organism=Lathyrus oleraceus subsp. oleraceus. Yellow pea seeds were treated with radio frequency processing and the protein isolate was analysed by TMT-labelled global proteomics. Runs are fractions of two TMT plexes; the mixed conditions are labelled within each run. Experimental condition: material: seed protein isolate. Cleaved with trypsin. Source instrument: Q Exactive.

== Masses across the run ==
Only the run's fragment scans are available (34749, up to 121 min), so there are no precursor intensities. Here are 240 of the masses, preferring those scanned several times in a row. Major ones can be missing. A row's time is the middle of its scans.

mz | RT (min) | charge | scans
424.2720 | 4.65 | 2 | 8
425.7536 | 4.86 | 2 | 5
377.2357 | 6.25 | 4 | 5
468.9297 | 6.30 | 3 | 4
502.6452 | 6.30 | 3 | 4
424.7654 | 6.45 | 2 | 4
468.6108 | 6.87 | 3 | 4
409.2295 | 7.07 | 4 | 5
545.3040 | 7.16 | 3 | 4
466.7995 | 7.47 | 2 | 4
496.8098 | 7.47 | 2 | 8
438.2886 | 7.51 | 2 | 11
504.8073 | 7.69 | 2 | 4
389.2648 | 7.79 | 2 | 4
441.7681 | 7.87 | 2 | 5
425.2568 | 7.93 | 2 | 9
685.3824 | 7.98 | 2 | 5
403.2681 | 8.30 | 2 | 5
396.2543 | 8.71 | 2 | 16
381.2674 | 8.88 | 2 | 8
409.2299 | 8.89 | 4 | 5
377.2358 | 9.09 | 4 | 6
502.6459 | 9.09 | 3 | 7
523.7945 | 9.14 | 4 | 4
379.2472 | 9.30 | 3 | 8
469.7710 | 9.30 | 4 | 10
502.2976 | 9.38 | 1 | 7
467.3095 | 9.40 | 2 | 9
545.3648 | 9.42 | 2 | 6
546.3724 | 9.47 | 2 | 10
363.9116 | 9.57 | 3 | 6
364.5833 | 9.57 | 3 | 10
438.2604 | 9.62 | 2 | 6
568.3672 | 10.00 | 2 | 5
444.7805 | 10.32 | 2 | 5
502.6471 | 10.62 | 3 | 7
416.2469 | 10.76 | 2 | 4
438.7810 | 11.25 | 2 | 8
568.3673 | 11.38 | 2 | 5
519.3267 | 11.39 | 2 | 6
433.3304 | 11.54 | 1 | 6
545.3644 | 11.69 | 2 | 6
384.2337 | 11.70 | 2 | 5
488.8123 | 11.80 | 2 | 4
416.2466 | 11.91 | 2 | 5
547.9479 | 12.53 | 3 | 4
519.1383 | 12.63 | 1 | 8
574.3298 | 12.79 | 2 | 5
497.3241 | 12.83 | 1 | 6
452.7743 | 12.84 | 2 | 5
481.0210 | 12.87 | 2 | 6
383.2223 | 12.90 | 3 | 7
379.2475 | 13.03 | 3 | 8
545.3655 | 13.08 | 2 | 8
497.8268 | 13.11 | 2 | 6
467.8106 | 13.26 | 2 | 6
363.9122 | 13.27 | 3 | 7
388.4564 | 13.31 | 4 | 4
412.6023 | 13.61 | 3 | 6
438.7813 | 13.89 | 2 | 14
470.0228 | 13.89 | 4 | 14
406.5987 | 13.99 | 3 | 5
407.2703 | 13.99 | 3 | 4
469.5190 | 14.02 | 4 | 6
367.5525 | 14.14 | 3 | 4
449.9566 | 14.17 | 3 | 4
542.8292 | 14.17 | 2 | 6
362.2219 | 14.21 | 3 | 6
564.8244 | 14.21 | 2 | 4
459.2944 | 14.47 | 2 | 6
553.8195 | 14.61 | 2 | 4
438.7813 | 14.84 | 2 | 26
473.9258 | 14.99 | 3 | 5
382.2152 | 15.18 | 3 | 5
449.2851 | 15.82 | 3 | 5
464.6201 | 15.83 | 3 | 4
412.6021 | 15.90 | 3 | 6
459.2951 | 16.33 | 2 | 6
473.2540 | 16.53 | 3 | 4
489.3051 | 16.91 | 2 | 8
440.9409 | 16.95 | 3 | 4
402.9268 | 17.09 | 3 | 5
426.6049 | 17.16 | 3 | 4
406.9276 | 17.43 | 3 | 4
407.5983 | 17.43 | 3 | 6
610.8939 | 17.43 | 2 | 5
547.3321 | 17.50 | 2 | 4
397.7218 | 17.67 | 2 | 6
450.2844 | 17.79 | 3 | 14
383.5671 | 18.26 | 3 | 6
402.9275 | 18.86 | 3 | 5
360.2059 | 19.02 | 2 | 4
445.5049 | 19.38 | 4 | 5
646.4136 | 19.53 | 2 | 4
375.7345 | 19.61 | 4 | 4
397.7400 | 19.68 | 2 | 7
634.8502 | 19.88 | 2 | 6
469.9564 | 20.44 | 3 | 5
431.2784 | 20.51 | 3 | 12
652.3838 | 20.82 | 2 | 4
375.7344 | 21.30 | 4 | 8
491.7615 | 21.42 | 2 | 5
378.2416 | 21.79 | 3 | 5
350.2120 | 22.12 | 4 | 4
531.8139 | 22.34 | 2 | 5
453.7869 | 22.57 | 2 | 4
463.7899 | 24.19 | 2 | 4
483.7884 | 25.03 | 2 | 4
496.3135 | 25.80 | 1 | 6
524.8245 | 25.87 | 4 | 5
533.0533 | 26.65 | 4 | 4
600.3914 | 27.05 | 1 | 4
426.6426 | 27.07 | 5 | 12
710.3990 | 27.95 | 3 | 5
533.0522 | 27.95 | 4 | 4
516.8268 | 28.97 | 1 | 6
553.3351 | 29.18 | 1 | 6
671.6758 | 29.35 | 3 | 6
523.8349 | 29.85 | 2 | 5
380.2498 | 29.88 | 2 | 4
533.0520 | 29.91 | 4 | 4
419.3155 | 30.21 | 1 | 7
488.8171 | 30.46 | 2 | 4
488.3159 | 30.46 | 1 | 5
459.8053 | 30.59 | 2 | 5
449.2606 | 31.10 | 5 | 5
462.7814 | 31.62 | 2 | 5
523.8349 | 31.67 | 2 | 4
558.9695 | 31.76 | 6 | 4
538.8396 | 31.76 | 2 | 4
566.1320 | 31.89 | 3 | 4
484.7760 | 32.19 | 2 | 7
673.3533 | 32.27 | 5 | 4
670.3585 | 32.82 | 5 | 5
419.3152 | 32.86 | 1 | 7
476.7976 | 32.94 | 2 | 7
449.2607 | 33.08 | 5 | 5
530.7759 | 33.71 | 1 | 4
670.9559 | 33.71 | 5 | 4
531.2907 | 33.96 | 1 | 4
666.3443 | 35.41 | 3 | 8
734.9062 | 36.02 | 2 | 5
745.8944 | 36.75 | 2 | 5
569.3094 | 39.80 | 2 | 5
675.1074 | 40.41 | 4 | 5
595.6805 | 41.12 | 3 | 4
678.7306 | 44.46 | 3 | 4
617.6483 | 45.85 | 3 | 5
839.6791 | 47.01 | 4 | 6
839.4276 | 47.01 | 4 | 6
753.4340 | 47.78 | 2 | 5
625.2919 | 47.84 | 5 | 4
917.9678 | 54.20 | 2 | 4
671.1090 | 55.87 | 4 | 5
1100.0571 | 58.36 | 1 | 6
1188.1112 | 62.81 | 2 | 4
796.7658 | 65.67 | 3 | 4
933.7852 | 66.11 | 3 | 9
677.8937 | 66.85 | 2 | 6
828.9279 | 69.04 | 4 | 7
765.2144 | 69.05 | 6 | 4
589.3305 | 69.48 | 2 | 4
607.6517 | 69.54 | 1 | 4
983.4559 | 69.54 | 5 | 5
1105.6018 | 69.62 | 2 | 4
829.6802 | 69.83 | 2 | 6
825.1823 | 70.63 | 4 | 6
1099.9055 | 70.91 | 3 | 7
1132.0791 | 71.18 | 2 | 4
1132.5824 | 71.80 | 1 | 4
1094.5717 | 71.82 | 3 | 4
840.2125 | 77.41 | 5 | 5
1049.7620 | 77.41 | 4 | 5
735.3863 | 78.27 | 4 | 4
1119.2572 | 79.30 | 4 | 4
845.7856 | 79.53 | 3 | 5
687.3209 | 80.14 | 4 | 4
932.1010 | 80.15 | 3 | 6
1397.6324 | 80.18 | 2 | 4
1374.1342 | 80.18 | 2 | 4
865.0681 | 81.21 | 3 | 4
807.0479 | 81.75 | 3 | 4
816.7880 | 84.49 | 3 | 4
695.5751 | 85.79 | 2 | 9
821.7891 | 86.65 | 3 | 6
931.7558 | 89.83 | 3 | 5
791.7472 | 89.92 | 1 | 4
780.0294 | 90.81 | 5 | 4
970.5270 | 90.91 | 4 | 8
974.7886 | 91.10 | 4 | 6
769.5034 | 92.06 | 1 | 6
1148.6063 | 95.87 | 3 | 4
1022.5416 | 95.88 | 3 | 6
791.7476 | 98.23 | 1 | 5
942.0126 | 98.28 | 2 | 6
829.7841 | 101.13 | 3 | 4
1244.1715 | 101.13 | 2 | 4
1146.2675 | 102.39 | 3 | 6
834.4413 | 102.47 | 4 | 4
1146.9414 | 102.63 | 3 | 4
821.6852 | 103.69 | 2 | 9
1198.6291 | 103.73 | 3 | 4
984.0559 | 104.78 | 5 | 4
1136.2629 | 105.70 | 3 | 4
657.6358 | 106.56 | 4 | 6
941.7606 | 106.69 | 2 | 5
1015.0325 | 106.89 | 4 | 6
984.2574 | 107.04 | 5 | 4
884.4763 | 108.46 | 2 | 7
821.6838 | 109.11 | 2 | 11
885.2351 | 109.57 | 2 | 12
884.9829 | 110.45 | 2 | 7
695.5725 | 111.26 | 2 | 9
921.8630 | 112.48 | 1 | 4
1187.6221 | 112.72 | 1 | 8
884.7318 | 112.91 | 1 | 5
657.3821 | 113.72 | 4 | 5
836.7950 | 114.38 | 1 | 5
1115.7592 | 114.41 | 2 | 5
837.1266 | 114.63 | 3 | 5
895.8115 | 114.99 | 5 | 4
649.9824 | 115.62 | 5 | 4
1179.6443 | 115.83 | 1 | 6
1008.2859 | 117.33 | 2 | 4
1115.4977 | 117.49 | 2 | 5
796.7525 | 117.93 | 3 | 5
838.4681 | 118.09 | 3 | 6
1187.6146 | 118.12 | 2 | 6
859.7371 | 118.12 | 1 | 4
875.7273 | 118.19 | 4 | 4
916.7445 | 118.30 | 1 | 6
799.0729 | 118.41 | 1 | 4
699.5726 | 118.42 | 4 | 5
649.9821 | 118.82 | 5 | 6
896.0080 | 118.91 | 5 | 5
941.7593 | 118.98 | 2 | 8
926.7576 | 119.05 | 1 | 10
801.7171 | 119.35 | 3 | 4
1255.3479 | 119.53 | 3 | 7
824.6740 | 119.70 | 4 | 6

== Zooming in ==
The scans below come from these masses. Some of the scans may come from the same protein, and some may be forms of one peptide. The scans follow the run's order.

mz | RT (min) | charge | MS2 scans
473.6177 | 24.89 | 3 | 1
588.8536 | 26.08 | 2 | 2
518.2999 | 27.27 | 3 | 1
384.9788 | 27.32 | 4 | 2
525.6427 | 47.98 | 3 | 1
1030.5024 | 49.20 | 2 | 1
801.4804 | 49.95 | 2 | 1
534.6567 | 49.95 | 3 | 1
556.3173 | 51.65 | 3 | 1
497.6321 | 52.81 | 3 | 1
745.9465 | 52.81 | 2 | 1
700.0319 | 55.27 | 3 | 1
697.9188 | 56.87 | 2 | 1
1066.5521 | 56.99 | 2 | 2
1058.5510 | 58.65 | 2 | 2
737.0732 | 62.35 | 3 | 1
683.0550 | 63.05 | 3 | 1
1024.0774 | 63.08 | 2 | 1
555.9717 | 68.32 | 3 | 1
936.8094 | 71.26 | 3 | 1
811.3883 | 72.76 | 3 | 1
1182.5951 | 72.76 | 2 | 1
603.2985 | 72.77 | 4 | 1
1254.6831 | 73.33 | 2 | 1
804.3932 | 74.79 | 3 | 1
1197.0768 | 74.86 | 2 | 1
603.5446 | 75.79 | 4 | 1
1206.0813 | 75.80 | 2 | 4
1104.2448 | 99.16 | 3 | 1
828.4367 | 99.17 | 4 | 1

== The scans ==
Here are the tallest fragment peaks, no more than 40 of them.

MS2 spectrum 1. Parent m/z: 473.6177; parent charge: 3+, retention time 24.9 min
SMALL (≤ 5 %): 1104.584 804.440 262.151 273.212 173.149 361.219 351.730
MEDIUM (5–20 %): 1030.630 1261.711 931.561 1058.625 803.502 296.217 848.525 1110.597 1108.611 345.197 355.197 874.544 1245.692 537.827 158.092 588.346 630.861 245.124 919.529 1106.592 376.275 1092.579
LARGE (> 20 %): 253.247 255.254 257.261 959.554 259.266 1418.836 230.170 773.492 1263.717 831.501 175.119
Fragment annotation:
mz,ion
158.092,y1-17
175.119,y1
230.170,intact tag
245.124,y2-17
262.151,y2
345.197,b1
351.730,b2(2+)
361.219,y3
537.827,y7(2+)
588.346,y5
803.502,a3
831.501,b3
931.561,a4
959.554,b4
1030.630,a5
1058.625,b5
1418.836,precursor
Possible sequences:
1. [+229.1629]-DK[+229.1629]EQVVSR [very strong, 99%]

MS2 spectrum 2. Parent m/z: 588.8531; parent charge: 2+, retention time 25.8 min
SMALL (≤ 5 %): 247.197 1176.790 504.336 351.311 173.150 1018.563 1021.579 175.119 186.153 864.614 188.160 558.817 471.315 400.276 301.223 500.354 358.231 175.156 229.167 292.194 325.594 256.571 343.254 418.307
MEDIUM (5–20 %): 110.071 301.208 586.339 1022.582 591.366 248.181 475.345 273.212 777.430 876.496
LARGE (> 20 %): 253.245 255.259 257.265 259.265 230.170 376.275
Fragment annotation:
mz,ion
230.170,intact tag
273.212,a1
301.208,b1
376.275,y1
400.276,b2
471.315,b3
504.336,y3
586.339,b4
591.366,y4
777.430,y6
876.496,y7
Possible sequences:
1. [+229.1629]-AVADSGAK[+229.1629] [very strong, 99%]

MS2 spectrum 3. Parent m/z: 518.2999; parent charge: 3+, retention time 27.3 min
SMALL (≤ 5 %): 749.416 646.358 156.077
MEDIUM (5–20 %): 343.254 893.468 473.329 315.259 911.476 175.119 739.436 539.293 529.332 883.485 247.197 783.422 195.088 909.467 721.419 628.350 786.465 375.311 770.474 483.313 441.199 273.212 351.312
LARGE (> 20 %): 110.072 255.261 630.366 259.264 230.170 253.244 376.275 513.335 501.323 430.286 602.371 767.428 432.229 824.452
Fragment annotation: no assignments
Possible sequences: no reliable match

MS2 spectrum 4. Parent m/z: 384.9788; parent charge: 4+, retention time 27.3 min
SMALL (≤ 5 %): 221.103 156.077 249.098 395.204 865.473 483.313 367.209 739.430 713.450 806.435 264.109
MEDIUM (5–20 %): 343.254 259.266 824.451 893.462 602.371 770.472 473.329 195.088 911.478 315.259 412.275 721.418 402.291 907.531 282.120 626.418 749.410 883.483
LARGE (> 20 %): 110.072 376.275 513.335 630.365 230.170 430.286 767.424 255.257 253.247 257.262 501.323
Fragment annotation:
mz,ion
110.072,Imm-H
195.088,internal-HG
230.170,intact tag
264.109,internal-HGS-18
282.120,internal-HGS
315.259,a1
343.254,b1
376.275,y1
395.204,internal-HGSL
402.291,a2
412.275,b2-18
430.286,b2
473.329,a3
483.313,b3-18
501.323,b3
513.335,y2
602.371,a4
626.418,y3
630.365,b4
713.450,y4
739.430,a5
749.410,b5-18
767.424,b5
770.472,y5
806.435,b6-18
824.451,b6
883.483,a7
893.462,b7-18
907.531,y6
911.478,b7
Possible sequences:
1. [+229.1629]-LSAEHGSLHK[+229.1629] [very strong, 99%]

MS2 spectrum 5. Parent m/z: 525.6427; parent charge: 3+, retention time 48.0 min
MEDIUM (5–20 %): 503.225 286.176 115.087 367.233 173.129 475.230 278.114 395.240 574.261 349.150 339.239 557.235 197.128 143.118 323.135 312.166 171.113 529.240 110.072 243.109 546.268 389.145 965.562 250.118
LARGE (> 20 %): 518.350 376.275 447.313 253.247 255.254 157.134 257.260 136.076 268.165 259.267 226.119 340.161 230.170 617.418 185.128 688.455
Fragment annotation:
mz,ion
136.076,Imm-Y
143.118,internal-AV-28
157.134,a2
171.113,internal-AV
185.128,b2
197.128,internal-VP
226.119,internal-PQ
230.170,intact tag
243.109,internal-QN
250.118,internal-NY-28
268.165,b3-18
278.114,internal-NY
286.176,b3
340.161,internal-PQN
349.150,internal-NYA
367.233,b4-18
376.275,y1
447.313,y2
503.225,internal-PQNY
518.350,y3
574.261,internal-PQNYA
617.418,y4
688.455,y5
965.562,y7
Possible sequences:
1. ALTVPQNYAVAAK[+229.1629] [very strong, 99%]

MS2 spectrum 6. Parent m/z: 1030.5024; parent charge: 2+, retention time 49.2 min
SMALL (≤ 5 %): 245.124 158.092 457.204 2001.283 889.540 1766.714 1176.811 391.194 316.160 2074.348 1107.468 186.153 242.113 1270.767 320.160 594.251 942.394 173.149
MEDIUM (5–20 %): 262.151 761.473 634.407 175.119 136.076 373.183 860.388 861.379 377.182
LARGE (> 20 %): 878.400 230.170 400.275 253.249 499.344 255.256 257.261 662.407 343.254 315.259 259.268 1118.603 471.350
Fragment annotation:
mz,ion
136.076,Imm-Y
158.092,y1-17
175.119,y1
230.170,intact tag
242.113,internal-PSG
245.124,y2-17
262.151,y2
315.259,a1
320.160,internal-GVY
343.254,b1
373.183,y3-18
391.194,y3
400.275,b2
457.204,internal-VQND
471.350,a3
499.344,b3
634.407,a4
662.407,b4
761.473,b5
878.400,y8-64
889.540,b6
942.394,y8
1107.468,y10-64
1118.603,b8
Possible sequences:
1. [+229.1629]-IGVYVQNDPSGYM[+15.9949]ESR [very strong, 99%]

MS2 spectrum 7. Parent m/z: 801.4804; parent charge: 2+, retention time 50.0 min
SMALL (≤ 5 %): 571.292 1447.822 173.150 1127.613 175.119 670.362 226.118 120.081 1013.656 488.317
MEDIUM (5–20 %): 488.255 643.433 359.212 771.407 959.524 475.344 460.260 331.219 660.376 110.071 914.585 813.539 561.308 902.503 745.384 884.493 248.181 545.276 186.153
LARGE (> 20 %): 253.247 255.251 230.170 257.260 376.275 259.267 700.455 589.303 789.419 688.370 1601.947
Fragment annotation:
mz,ion
226.118,internal-GPA
230.170,intact tag
331.219,a1
359.212,b1
376.275,y1
460.260,a2
475.344,y2
488.255,b2
561.308,a3
571.292,b3-18
589.303,b3
643.433,y4
660.376,a4
670.362,b4-18
688.370,b4
700.455,y5
771.407,b5-18
789.419,b5
813.539,y6
884.493,b6-18
902.503,b6
914.585,y7
959.524,b7
1013.656,y8
1127.613,b9
1601.947,precursor
Possible sequences:
1. [+229.1629]-EETVTLGPAVK[+229.1629] [very strong, 99%]

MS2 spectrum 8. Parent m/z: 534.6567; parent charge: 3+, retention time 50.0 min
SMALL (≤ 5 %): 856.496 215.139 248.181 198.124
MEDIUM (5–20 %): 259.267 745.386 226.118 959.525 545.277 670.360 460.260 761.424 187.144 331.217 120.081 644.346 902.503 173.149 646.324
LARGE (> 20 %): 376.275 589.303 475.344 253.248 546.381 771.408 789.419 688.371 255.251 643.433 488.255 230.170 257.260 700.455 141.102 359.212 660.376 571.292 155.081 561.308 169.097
Same neutral mass as scan 7, at another charge and at about the same time. Recurring here: scan 7's b4, b5, b6, b7, y1, y2, y4 and y5.
Fragment annotation:
mz,ion
141.102,internal-PA-28
155.081,internal-GP
169.097,internal-PA
187.144,internal-TL-28
215.139,internal-TL
226.118,internal-GPA
230.170,intact tag
331.217,a1
359.212,b1
376.275,y1
460.260,a2
475.344,y2
488.255,b2
546.381,y3
561.308,a3
571.292,b3-18
589.303,b3
643.433,y4
660.376,a4
670.360,b4-18
688.371,b4
700.455,y5
761.424,a5
771.408,b5-18
789.419,b5
902.503,b6
959.525,b7
Possible sequences:
1. [+229.1629]-EETVTLGPAVK[+229.1629] [very strong, 99%]

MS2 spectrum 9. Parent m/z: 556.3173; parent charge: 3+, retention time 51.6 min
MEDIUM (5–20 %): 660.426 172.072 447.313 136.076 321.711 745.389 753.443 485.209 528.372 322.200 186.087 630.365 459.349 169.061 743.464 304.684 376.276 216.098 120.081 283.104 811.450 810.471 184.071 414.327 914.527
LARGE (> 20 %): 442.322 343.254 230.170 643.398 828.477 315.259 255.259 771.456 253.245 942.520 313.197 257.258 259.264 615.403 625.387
Fragment annotation:
mz,ion
136.076,Imm-Y
230.170,intact tag
376.276,y1
447.313,y2
630.365,b4
745.389,b5
Possible sequences:
1. [+229.1629]-ETGLDQYAIAK[+229.1629] [weak, 50%]
2. anything else [weak, 50%]

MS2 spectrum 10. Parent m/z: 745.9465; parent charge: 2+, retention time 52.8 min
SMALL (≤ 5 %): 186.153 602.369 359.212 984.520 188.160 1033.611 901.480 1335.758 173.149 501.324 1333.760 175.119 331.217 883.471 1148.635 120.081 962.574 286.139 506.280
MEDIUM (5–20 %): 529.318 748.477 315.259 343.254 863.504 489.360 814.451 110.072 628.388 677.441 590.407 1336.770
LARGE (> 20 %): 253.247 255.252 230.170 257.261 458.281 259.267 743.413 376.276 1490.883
Fragment annotation:
mz,ion
230.170,intact tag
286.139,internal-DAV
315.259,a1
343.254,b1
376.276,y1
458.281,b2
489.360,y2
501.324,a3
529.318,b3
590.407,y3
628.388,b4
677.441,y4
743.413,b5
748.477,y5
814.451,b6
863.504,y6
883.471,b7-18
901.480,b7
962.574,y7
984.520,b8-18
1033.611,y8
1148.635,y9
1490.883,precursor
Possible sequences:
1. [+229.1629]-IDAVDASTIK[+229.1629] [very strong, 99%]

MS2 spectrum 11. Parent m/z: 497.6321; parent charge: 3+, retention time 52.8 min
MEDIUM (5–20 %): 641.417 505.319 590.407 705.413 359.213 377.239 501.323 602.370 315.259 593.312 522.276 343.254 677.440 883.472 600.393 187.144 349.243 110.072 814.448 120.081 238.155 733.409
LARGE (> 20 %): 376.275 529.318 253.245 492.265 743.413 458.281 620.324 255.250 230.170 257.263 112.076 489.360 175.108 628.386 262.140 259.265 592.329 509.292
Same neutral mass as scan 10, in a different charge state and at about the same time. Shared peaks include scan 10's b3, b4, b5, b6, y1, y2, y3 and y4.
Fragment annotation:
mz,ion
230.170,intact tag
315.259,a1
343.254,b1
376.275,y1
458.281,b2
489.360,y2
501.323,a3
529.318,b3
590.407,y3
600.393,a4
628.386,b4
677.440,y4
743.413,b5
814.448,b6
883.472,b7-18
Possible sequences:
1. [+229.1629]-IDAVDASTIK[+229.1629] [very strong, 99%]

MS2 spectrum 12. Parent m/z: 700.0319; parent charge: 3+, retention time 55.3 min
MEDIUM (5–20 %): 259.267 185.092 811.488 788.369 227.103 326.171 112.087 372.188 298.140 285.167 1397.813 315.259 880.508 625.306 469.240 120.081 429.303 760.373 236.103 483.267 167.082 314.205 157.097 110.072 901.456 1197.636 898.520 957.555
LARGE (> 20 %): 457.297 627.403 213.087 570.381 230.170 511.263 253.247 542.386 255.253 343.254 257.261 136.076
Fragment annotation:
mz,ion
112.087,Imm-R-17
136.076,Imm-Y
157.097,internal-PS-28
167.082,internal-PS-18
185.092,internal-PS
213.087,internal-PD
230.170,intact tag
285.167,y3-18
315.259,a1
326.171,internal-PDI
343.254,b1
429.303,a2
457.297,b2
511.263,y5
542.386,a3
570.381,b3
625.306,y6
627.403,b4
788.369,y7
811.488,b6
880.508,b7-18
898.520,b7
901.456,y8
1197.636,b10
Possible sequences:
1. [+229.1629]-LNIGPSSSPDIYNPE[-18.0106]AGR [weak, 50%]
2. anything else [weak, 50%]

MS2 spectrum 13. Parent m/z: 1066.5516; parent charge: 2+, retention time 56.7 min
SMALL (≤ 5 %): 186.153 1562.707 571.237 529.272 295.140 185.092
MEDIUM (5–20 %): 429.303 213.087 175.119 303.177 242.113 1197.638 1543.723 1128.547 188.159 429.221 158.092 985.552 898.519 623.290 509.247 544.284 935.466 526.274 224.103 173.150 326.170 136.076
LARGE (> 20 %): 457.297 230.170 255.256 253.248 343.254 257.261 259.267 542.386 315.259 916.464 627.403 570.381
Fragment annotation:
mz,ion
136.076,Imm-Y
158.092,y1-17
175.119,y1
185.092,internal-PS
213.087,internal-PD
224.103,internal-GPS-18
230.170,intact tag
242.113,internal-GPS
303.177,y3
315.259,a1
326.170,internal-PDI
343.254,b1
429.303,a2
457.297,b2
542.386,a3
570.381,b3
571.237,internal-PSSSPD
627.403,b4
898.519,b7
935.466,y8
985.552,b8
1197.638,b10
1562.707,y15
Possible sequences:
1. [+229.1629]-LNIGPSSSPDIYNP[+15.9949]EAGR [very weak, 25%]
2. [+229.1629]-LNIGPSSSP[+15.9949]DIYNPEAGR [very weak, 5%]
3. anything else [moderate, 70%]

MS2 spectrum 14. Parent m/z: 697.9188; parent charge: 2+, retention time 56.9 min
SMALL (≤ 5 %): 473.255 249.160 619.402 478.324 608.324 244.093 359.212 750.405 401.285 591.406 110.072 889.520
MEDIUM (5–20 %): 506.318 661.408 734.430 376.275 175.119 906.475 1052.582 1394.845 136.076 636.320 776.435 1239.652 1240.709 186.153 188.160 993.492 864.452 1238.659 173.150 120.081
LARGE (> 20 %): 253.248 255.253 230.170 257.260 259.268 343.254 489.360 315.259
Fragment annotation:
mz,ion
136.076,Imm-Y
230.170,intact tag
315.259,a1
343.254,b1
376.275,y1
478.324,a2
489.360,y2
506.318,b2
591.406,a3
619.402,b3
661.408,y4
734.430,b4
776.435,y5
889.520,y6
906.475,b6
1052.582,y7
Possible sequences:
1. [+229.1629]-IYIDGDLK[+229.1629] [very strong, 99%]

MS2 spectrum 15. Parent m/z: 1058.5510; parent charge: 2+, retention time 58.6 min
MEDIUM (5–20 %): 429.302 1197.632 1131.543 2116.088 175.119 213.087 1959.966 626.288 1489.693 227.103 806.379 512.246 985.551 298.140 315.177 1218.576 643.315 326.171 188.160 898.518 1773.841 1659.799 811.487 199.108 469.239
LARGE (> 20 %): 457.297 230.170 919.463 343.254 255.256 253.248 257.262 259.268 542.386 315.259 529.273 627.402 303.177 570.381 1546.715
Fragment annotation:
mz,ion
175.119,y1
199.108,internal-PE-28
213.087,internal-PD
227.103,internal-PE
230.170,intact tag
298.140,internal-PEA
303.177,y3
315.259,a1
326.171,internal-PDI
343.254,b1
429.302,a2
457.297,b2
512.246,y5-17
529.273,y5
542.386,a3
570.381,b3
626.288,y6-17
627.402,b4
643.315,y6
806.379,y7
811.487,b6
898.518,b7
919.463,y8
985.551,b8
1131.543,y10
1197.632,b10
1218.576,y11
1489.693,y14
1546.715,y15
1659.799,y16
1773.841,y17
2116.088,precursor
Possible sequences:
1. [+229.1629]-LNIGPSSSPDIYNPEAGR [very strong, 99%]

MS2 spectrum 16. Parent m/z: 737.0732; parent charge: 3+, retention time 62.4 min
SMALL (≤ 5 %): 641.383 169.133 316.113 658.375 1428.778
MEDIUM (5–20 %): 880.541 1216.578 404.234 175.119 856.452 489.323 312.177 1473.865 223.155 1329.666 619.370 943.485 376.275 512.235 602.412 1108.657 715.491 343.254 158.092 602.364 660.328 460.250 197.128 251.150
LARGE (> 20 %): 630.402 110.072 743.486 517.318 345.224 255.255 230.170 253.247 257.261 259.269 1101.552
Fragment annotation:
mz,ion
110.072,Imm-H
158.092,y1-17
169.133,internal-PV-28
175.119,y1
197.128,internal-PV
223.155,internal-LH-28
230.170,intact tag
251.150,internal-LH
316.113,internal-AED
345.224,y3
404.234,b2
460.250,y4
489.323,a3
512.235,internal-PVAED
517.318,b3
630.402,b4
660.328,y6
715.491,a5
743.486,b5
856.452,y8
880.541,b6
943.485,y9
1101.552,y11
1108.657,b8
1216.578,y12
1329.666,y13
Possible sequences:
1. [+229.1629]-SSLLLHIDGTSPVAEDIGR [very strong, 99%]

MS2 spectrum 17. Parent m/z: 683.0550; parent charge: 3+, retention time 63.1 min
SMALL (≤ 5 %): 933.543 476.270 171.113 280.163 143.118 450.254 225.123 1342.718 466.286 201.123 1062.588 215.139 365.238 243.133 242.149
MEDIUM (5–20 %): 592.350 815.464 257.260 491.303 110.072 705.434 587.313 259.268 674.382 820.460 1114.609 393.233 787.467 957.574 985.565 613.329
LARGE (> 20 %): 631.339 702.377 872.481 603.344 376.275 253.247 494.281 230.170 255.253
Fragment annotation:
mz,ion
110.072,Imm-H
143.118,internal-LG-28
171.113,internal-LG
215.139,internal-LT
225.123,internal-LE-18
230.170,intact tag
242.149,internal-ALG
243.133,internal-LE
365.238,a1
376.275,y1
393.233,b1
466.286,a2
476.270,b2-18
491.303,y2
494.281,b2
592.350,y3
603.344,a3
613.329,b3-18
631.339,b3
674.382,a4
702.377,b4
705.434,y4
787.467,a5
815.464,b5
820.460,y5
872.481,b6
933.543,y6
957.574,a7
985.565,b7
1062.588,y7
1114.609,b8
1342.718,b10
Possible sequences:
1. [+229.1629]-YTHALGLELDLTDK[+229.1629] [very strong, 99%]

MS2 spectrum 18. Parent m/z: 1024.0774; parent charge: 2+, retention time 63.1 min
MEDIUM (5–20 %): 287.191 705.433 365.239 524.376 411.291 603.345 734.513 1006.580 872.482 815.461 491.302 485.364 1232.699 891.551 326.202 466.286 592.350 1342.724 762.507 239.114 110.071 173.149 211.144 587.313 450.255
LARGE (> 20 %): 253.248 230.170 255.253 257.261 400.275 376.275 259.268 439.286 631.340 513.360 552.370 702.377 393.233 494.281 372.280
The same neutral mass as scan 17, in a different charge state and at about the same time. The peaks in common include scan 17's b4, b5, b6, b10, y1, y2, y3 and y4.
Fragment annotation:
mz,ion
110.071,Imm-H
230.170,intact tag
365.239,a1
376.275,y1
393.233,b1
466.286,a2
491.302,y2
494.281,b2
592.350,y3
603.345,a3
631.340,b3
702.377,b4
705.433,y4
815.461,b5
872.482,b6
1232.699,y9
1342.724,b10
Possible sequences:
1. [+229.1629]-YTHALGLELDLTDK[+229.1629] [very strong, 99%]

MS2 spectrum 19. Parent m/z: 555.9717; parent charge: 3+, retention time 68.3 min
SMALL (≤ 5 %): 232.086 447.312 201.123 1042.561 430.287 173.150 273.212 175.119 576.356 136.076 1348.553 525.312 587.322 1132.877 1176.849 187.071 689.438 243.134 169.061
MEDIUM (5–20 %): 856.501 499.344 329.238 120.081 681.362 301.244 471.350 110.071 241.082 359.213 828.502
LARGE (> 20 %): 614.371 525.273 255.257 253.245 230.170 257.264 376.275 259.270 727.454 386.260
Fragment annotation:
mz,ion
169.061,internal-EG-18
187.071,internal-EG
230.170,intact tag
243.134,internal-LE
301.244,a1
329.238,b1
376.275,y1
386.260,b2
471.350,a3
499.344,b3
525.273,y2
614.371,b4
681.362,y4
727.454,b5
828.502,a6
856.501,b6
1042.561,b8
Possible sequences:
1. [+229.1629]-VGIDLEEGVC[+45.9877]K[+229.1629] [strong, 90%]

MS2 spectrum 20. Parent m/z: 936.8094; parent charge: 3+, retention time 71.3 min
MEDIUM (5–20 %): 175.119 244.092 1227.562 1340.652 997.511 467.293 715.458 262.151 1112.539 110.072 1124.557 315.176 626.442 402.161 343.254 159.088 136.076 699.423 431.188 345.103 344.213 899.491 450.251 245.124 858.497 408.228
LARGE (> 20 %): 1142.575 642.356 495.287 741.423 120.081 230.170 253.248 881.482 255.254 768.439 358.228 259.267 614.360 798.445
Fragment annotation:
mz,ion
110.072,Imm-H
120.081,Imm-F
175.119,y1
230.170,intact tag
244.092,internal-QD
245.124,y2-17
262.151,y2
345.103,internal-DDN
358.228,b1
402.161,internal-GTQD
408.228,internal-FFL
450.251,b6(2+)
467.293,a2
495.287,b2
614.360,a3
642.356,b3
741.423,b4
768.439,y6
798.445,b5
881.482,b6-18
899.491,b6
997.511,y8
1112.539,y9
1124.557,b8-18
1142.575,b8
1227.562,y10
1340.652,y11
Possible sequences:
1. [+229.1629]-QHFVGTQDVQVLDDNDFFLVSR [very strong, 99%]

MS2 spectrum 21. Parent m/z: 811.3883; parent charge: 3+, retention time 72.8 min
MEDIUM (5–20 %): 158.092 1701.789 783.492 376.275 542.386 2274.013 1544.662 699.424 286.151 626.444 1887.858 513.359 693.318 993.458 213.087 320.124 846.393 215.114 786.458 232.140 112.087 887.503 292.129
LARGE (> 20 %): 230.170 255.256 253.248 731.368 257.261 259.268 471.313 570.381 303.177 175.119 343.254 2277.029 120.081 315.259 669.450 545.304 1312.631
Fragment annotation: no assignments
Possible sequences: unidentified

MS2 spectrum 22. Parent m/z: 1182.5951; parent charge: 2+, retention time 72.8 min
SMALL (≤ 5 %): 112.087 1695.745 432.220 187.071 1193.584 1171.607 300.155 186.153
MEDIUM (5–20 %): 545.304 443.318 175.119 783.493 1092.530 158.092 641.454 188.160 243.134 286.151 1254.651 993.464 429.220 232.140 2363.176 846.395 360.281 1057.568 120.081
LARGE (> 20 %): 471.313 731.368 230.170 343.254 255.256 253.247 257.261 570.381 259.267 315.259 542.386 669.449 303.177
Fragment annotation:
mz,ion
112.087,Imm-R-17
120.081,Imm-F
158.092,y1-17
175.119,y1
187.071,internal-GE
230.170,intact tag
232.140,y2
243.134,internal-EL
286.151,y3-17
300.155,internal-GEL
303.177,y3
315.259,a1
343.254,b1
432.220,y4
443.318,a2
471.313,b2
542.386,a3
545.304,y5
570.381,b3
641.454,a4
669.449,b4
731.368,y7
783.493,b5
846.395,y8
993.464,y9
1057.568,b8
1092.530,y10
1171.607,b9
1193.584,y11
1254.651,b10-18
1695.745,y16
Possible sequences:
1. [+229.1629]-LQVVNCNGNTVFDGELEAGR [strong, 90%]

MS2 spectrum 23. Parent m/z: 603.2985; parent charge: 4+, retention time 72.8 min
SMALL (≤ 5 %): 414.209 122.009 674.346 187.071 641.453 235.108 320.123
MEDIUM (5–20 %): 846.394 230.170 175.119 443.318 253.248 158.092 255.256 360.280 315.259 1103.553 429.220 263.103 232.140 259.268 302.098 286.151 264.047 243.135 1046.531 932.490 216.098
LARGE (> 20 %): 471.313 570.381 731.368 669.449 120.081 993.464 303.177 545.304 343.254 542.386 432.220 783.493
Compared with scan 22, this peptide measures about 45.99 Da heavier. Shared peaks include scan 22's y1, y2, y3, y4, y5, y7, y8 and y9. Shifted by that mass: scan 22's b8 to 1103.553.
Fragment annotation:
mz,ion
120.081,Imm-F
158.092,y1-17
175.119,y1
187.071,internal-GE
216.098,internal-NT
230.170,intact tag
232.140,y2
235.108,internal-FD-28
243.135,internal-EL
263.103,internal-FD
264.047,internal-NC[+45.9877]
286.151,y3-17
302.098,internal-DGE
303.177,y3
315.259,a1
320.123,internal-FDG
343.254,b1
414.209,y4-18
432.220,y4
443.318,a2
471.313,b2
542.386,a3
545.304,y5
570.381,b3
641.453,a4
669.449,b4
674.346,y6
731.368,y7
783.493,b5
846.394,y8
932.490,b6
993.464,y9
1046.531,b7
1103.553,b8
Possible sequences:
1. [+229.1629]-LQVVNC[+45.9877]NGNTVFDGELEAGR [strong, 90%]

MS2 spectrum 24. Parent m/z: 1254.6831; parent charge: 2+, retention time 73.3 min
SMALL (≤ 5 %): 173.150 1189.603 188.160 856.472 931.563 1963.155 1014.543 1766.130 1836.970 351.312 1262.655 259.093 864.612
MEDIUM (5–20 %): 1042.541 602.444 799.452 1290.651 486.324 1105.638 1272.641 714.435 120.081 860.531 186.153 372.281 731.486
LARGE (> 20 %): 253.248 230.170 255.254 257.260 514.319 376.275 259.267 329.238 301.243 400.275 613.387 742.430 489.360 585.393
Fragment annotation:
mz,ion
120.081,Imm-F
230.170,intact tag
259.093,internal-EE
301.243,a1
329.238,b1
372.281,a2
376.275,y1
400.275,b2
486.324,a3
489.360,y2
514.319,b3
585.393,a4
602.444,y3
613.387,b4
714.435,a5
731.486,y4
742.430,b5
799.452,b6
856.472,b7
860.531,y5
931.563,y6
1014.543,a9
1042.541,b9
1105.638,y8
1189.603,b10
1262.655,a11
1272.641,b11-18
1290.651,b11
Possible sequences:
1. [+229.1629]-VANVEGGGEFTISSAEEIIK[+229.1629] [very strong, 99%]

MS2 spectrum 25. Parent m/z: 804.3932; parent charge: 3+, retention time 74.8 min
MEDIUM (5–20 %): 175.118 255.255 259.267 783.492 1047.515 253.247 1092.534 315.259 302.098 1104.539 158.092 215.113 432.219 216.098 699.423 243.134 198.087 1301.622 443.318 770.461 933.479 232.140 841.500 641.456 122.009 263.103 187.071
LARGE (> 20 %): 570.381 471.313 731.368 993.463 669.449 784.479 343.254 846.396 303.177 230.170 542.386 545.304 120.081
Fragment annotation:
mz,ion
120.081,Imm-F
158.092,y1-17
175.118,y1
187.071,internal-GE
198.087,internal-NT-18
215.113,y2-17
216.098,internal-NT
230.170,intact tag
232.140,y2
243.134,internal-EL
263.103,internal-FD
302.098,internal-DGE
303.177,y3
315.259,a1
343.254,b1
432.219,y4
443.318,a2
471.313,b2
542.386,a3
545.304,y5
570.381,b3
641.456,a4
669.449,b4
731.368,y7
784.479,b5
846.396,y8
933.479,b6
993.463,y9
1047.515,b7
1092.534,y10
1104.539,b8
1301.622,b10-18
Possible sequences:
1. [+229.1629]-LQVVN[+0.9840]C[+45.9877]NGNTVFDGELEAGR [weak, 50%]
2. [+229.1629]-LQVVNC[+45.9877]N[+0.9840]GNTVFDGELEAGR [weak, 40%]

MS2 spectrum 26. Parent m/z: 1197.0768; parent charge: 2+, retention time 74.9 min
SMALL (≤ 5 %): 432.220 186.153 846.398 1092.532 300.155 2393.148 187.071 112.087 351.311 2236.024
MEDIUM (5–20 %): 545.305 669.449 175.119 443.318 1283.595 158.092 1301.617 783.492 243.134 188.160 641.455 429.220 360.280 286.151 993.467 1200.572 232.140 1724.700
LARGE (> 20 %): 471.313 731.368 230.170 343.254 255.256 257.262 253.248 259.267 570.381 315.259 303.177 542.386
Fragment annotation:
mz,ion
112.087,Imm-R-17
158.092,y1-17
175.119,y1
187.071,internal-GE
230.170,intact tag
232.140,y2
243.134,internal-EL
286.151,y3-17
300.155,internal-GEL
303.177,y3
315.259,a1
343.254,b1
432.220,y4
443.318,a2
471.313,b2
542.386,a3
545.305,y5
570.381,b3
641.455,a4
669.449,b4
731.368,y7
783.492,b5
846.398,y8
993.467,y9
1092.532,y10
1200.572,b9
1283.595,b10-18
1301.617,b10
1724.700,y16
2393.148,precursor
Possible sequences:
1. [+229.1629]-LQVVNC[+45.9877]N[-17.0265]GNTVFDGELEAGR [very weak, 20%]
2. [+229.1629]-LQVVNC[+45.9877]NGN[-17.0265]TVFDGELEAGR [very weak, 20%]
3. anything else [weak, 60%]

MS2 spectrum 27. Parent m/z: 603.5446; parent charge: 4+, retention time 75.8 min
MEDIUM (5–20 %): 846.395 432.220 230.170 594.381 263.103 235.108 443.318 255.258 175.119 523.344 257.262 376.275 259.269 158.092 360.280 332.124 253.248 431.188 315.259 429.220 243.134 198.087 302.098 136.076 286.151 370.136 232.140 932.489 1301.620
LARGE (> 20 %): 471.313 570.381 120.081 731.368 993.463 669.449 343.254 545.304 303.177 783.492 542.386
Against scan 23, this peptide measures about 0.98 Da heavier. The peaks in common include scan 23's y1, y2, y3, y4, y5, y7, y8 and y9.
Fragment annotation:
mz,ion
120.081,Imm-F
158.092,y1-17
175.119,y1
230.170,intact tag
232.140,y2
235.108,internal-FD-28
243.134,internal-EL
263.103,internal-FD
286.151,y3-17
302.098,internal-DGE
303.177,y3
315.259,a1
343.254,b1
432.220,y4
443.318,a2
471.313,b2
542.386,a3
545.304,y5
570.381,b3
669.449,b4
731.368,y7
783.492,b5
846.395,y8
932.489,b6
993.463,y9
1301.620,b10-18
Possible sequences:
1. [+229.1629]-LQVVNC[+45.9877]N[+0.9840]GNTVFDGELEAGR [moderate, 65%]
2. [+229.1629]-LQVVNC[+45.9877]NGN[+0.9840]TVFDGELEAGR [very weak, 20%]
3. anything else [very weak, 15%]

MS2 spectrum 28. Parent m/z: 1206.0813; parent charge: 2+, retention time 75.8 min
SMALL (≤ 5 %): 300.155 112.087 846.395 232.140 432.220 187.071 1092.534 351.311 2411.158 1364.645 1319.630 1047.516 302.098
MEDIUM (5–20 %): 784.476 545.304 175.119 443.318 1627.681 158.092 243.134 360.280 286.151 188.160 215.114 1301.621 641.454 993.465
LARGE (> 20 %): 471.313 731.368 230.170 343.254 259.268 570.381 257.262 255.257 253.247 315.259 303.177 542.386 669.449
Relative to scan 23, the neutral mass is about 0.98 Da heavier. Shared peaks include that scan's y1, y2, y3, y4, y5, y7, y8 and y9. Shifted by that mass: that scan's b5 to 784.476, b7 to 1047.516.
Fragment annotation:
mz,ion
112.087,Imm-R-17
158.092,y1-17
175.119,y1
187.071,internal-GE
215.114,y2-17
230.170,intact tag
232.140,y2
243.134,internal-EL
286.151,y3-17
300.155,internal-GEL
302.098,internal-DGE
303.177,y3
315.259,a1
343.254,b1
432.220,y4
443.318,a2
471.313,b2
542.386,a3
545.304,y5
570.381,b3
641.454,a4
669.449,b4
731.368,y7
784.476,b5
846.395,y8
993.465,y9
1047.516,b7
1092.534,y10
1301.621,b10-18
1319.630,b10
1364.645,y13
1627.681,y15
2411.158,precursor
Possible sequences:
1. [+229.1629]-LQVVN[+0.9840]C[+45.9877]NGNTVFDGELEAGR [strong, 90%]

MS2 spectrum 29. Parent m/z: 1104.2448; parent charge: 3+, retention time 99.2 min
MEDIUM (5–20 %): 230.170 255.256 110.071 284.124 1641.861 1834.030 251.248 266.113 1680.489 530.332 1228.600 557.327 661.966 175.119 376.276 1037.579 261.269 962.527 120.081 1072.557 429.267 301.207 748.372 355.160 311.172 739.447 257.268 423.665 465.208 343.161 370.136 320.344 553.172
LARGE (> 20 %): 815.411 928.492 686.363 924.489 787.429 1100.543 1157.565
Fragment annotation:
mz,ion
110.071,Imm-H
120.081,Imm-F
175.119,y1
230.170,intact tag
301.207,b1
343.161,internal-IGDG
429.267,b2
530.332,y4
557.327,b3
686.363,b4
787.429,y7
815.411,b5
924.489,y8
928.492,b6
1037.579,y9
1100.543,b8
1157.565,b9
1228.600,b10
1641.861,y15
Possible sequences:
1. [+229.1629]-AQQEEIGDGANLTISFAGELLHGAEELIR [very strong, 99%]

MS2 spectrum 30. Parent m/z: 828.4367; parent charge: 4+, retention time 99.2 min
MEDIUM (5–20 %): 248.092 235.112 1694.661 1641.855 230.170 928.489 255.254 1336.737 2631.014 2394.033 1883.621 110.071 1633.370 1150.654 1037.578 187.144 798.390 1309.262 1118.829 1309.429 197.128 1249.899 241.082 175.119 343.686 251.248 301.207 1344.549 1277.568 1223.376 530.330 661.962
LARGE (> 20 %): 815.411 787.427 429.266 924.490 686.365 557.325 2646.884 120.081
The same neutral mass as scan 29, at another charge and at about the same time. Shared peaks include that scan's b5, b6, y1, y4, y7, y8, y9 and y15.
Fragment annotation:
mz,ion
110.071,Imm-H
120.081,Imm-F
175.119,y1
230.170,intact tag
301.207,b1
429.266,b2
530.330,y4
557.325,b3
686.365,b4
787.427,y7
798.390,b5-17
815.411,b5
924.490,y8
928.489,b6
1037.578,y9
1150.654,y10
1336.737,y12
1641.855,y15
Possible sequences:
1. [+229.1629]-AQQEEIGDGANLTISFAGELLHGAEELIR [very strong, 99%]

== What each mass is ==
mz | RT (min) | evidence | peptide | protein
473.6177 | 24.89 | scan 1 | [+229.1629]-DK[+229.1629]EQVVSR | CCT-theta (A0A9D4W3Q5)
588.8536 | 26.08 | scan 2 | [+229.1629]-AVADSGAK[+229.1629] | a variant or close relative of CCT-theta (A0A9D4W3Q5)
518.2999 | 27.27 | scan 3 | unassigned | -
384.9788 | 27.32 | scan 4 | [+229.1629]-LSAEHGSLHK[+229.1629] | LEGA (or a close relative)
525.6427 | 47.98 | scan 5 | ALTVPQNYAVAAK[+229.1629] | LEGA (or a close relative)
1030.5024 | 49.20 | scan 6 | [+229.1629]-IGVYVQNDPSGYM[+15.9949]ESR | Alginate lyase 2 domain-containing protein (A0A9D4WR29)
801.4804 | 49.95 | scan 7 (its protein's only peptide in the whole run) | [+229.1629]-EETVTLGPAVK[+229.1629] | 40S ribosomal protein S14 (A0A9D5H085) (rests on one peptide)
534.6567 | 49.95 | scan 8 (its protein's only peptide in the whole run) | [+229.1629]-EETVTLGPAVK[+229.1629] | 40S ribosomal protein S14 (A0A9D5H085) (rests on one peptide)
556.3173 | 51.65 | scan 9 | [+229.1629]-ETGLDQYAIAK[+229.1629] (uncertain) | CCT-theta (A0A9D4W3Q5), if the peptide is right
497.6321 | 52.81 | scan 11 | [+229.1629]-IDAVDASTIK[+229.1629] | mitochondrial processing peptidase (A0A9D4Y4M4)
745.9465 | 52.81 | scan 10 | [+229.1629]-IDAVDASTIK[+229.1629] | mitochondrial processing peptidase (A0A9D4Y4M4)
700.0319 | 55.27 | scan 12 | [+229.1629]-LNIGPSSSPDIYNPE[-18.0106]AGR (uncertain) | LEGA (or a close relative), if the peptide is right
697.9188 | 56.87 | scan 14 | [+229.1629]-IYIDGDLK[+229.1629] | Alginate lyase 2 domain-containing protein (A0A9D4WR29)
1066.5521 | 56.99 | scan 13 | [+229.1629]-LNIGPSSSPDIYNP[+15.9949]EAGR (only a guess) | LEGA (or a close relative), if the peptide is right
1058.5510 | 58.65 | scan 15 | [+229.1629]-LNIGPSSSPDIYNPEAGR | LEGA (or a close relative)
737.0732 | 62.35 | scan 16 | [+229.1629]-SSLLLHIDGTSPVAEDIGR | mitochondrial processing peptidase (A0A9D4Y4M4)
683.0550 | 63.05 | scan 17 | [+229.1629]-YTHALGLELDLTDK[+229.1629] | Glutaredoxin-dependent peroxiredoxin (A0A9D4YLS3)
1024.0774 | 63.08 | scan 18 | [+229.1629]-YTHALGLELDLTDK[+229.1629] | Glutaredoxin-dependent peroxiredoxin (A0A9D4YLS3)
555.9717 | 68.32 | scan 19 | [+229.1629]-VGIDLEEGVC[+45.9877]K[+229.1629] | CCT-theta (A0A9D4W3Q5)
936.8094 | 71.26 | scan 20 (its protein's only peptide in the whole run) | [+229.1629]-QHFVGTQDVQVLDDNDFFLVSR | 4-hydroxy-tetrahydrodipicolinate synthase (A0A9D4Y2C1) (rests on one peptide)
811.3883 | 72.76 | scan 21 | unassigned | -
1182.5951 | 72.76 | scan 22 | [+229.1629]-LQVVNCNGNTVFDGELEAGR | LEGA (or a close relative)
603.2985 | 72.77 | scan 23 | [+229.1629]-LQVVNC[+45.9877]NGNTVFDGELEAGR | LEGA (or a close relative)
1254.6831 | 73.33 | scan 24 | [+229.1629]-VANVEGGGEFTISSAEEIIK[+229.1629] | Glutaredoxin-dependent peroxiredoxin (A0A9D4YLS3)
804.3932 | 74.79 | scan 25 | [+229.1629]-LQVVN[+0.9840]C[+45.9877]NGNTVFDGELEAGR (site uncertain) | LEGA (or a close relative)
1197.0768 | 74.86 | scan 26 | [+229.1629]-LQVVNC[+45.9877]N[-17.0265]GNTVFDGELEAGR (only a guess) | LEGA (or a close relative), if the peptide is right
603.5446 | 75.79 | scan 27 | [+229.1629]-LQVVNC[+45.9877]N[+0.9840]GNTVFDGELEAGR (site uncertain) | LEGA (or a close relative)
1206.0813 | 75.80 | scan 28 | [+229.1629]-LQVVN[+0.9840]C[+45.9877]NGNTVFDGELEAGR | LEGA (or a close relative)
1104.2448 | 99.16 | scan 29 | [+229.1629]-AQQEEIGDGANLTISFAGELLHGAEELIR | CCT-theta (A0A9D4W3Q5)
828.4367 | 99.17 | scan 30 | [+229.1629]-AQQEEIGDGANLTISFAGELLHGAEELIR | CCT-theta (A0A9D4W3Q5)

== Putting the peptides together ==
- Scans 1, 2, 19, 29 and 30: 4 peptides of CCT-theta (KIW84_061193, A0A9D4W3Q5) or of its close relatives. Scan 9 may belong here too.
- Scans 4, 5, 15, 22, 23, 25, 27 and 28: 4 peptides of Legumin A (LEGA, P02857). These scans cover residues 345-362, 379-388 and 413-445 of its 517 residues. Each could also come from a close relative. Scans 12, 13 and 26 may belong here too.
- Scans 6 and 14: 2 peptides of Alginate lyase 2 domain-containing protein (KIW84_052050, A0A9D4WR29). These scans cover residues 180-187 and 202-217 of its 226 residues.
- Scans 10, 11 and 16: 2 peptides of mitochondrial processing peptidase (KIW84_034697, A0A9D4Y4M4). These scans cover residues 449-467 and 485-494 of its 532 residues.
- Scans 17, 18 and 24: 2 peptides of Glutaredoxin-dependent peroxiredoxin (KIW84_011122, A0A9D4YLS3). These scans cover residues 108-121 and 141-160 of its 162 residues.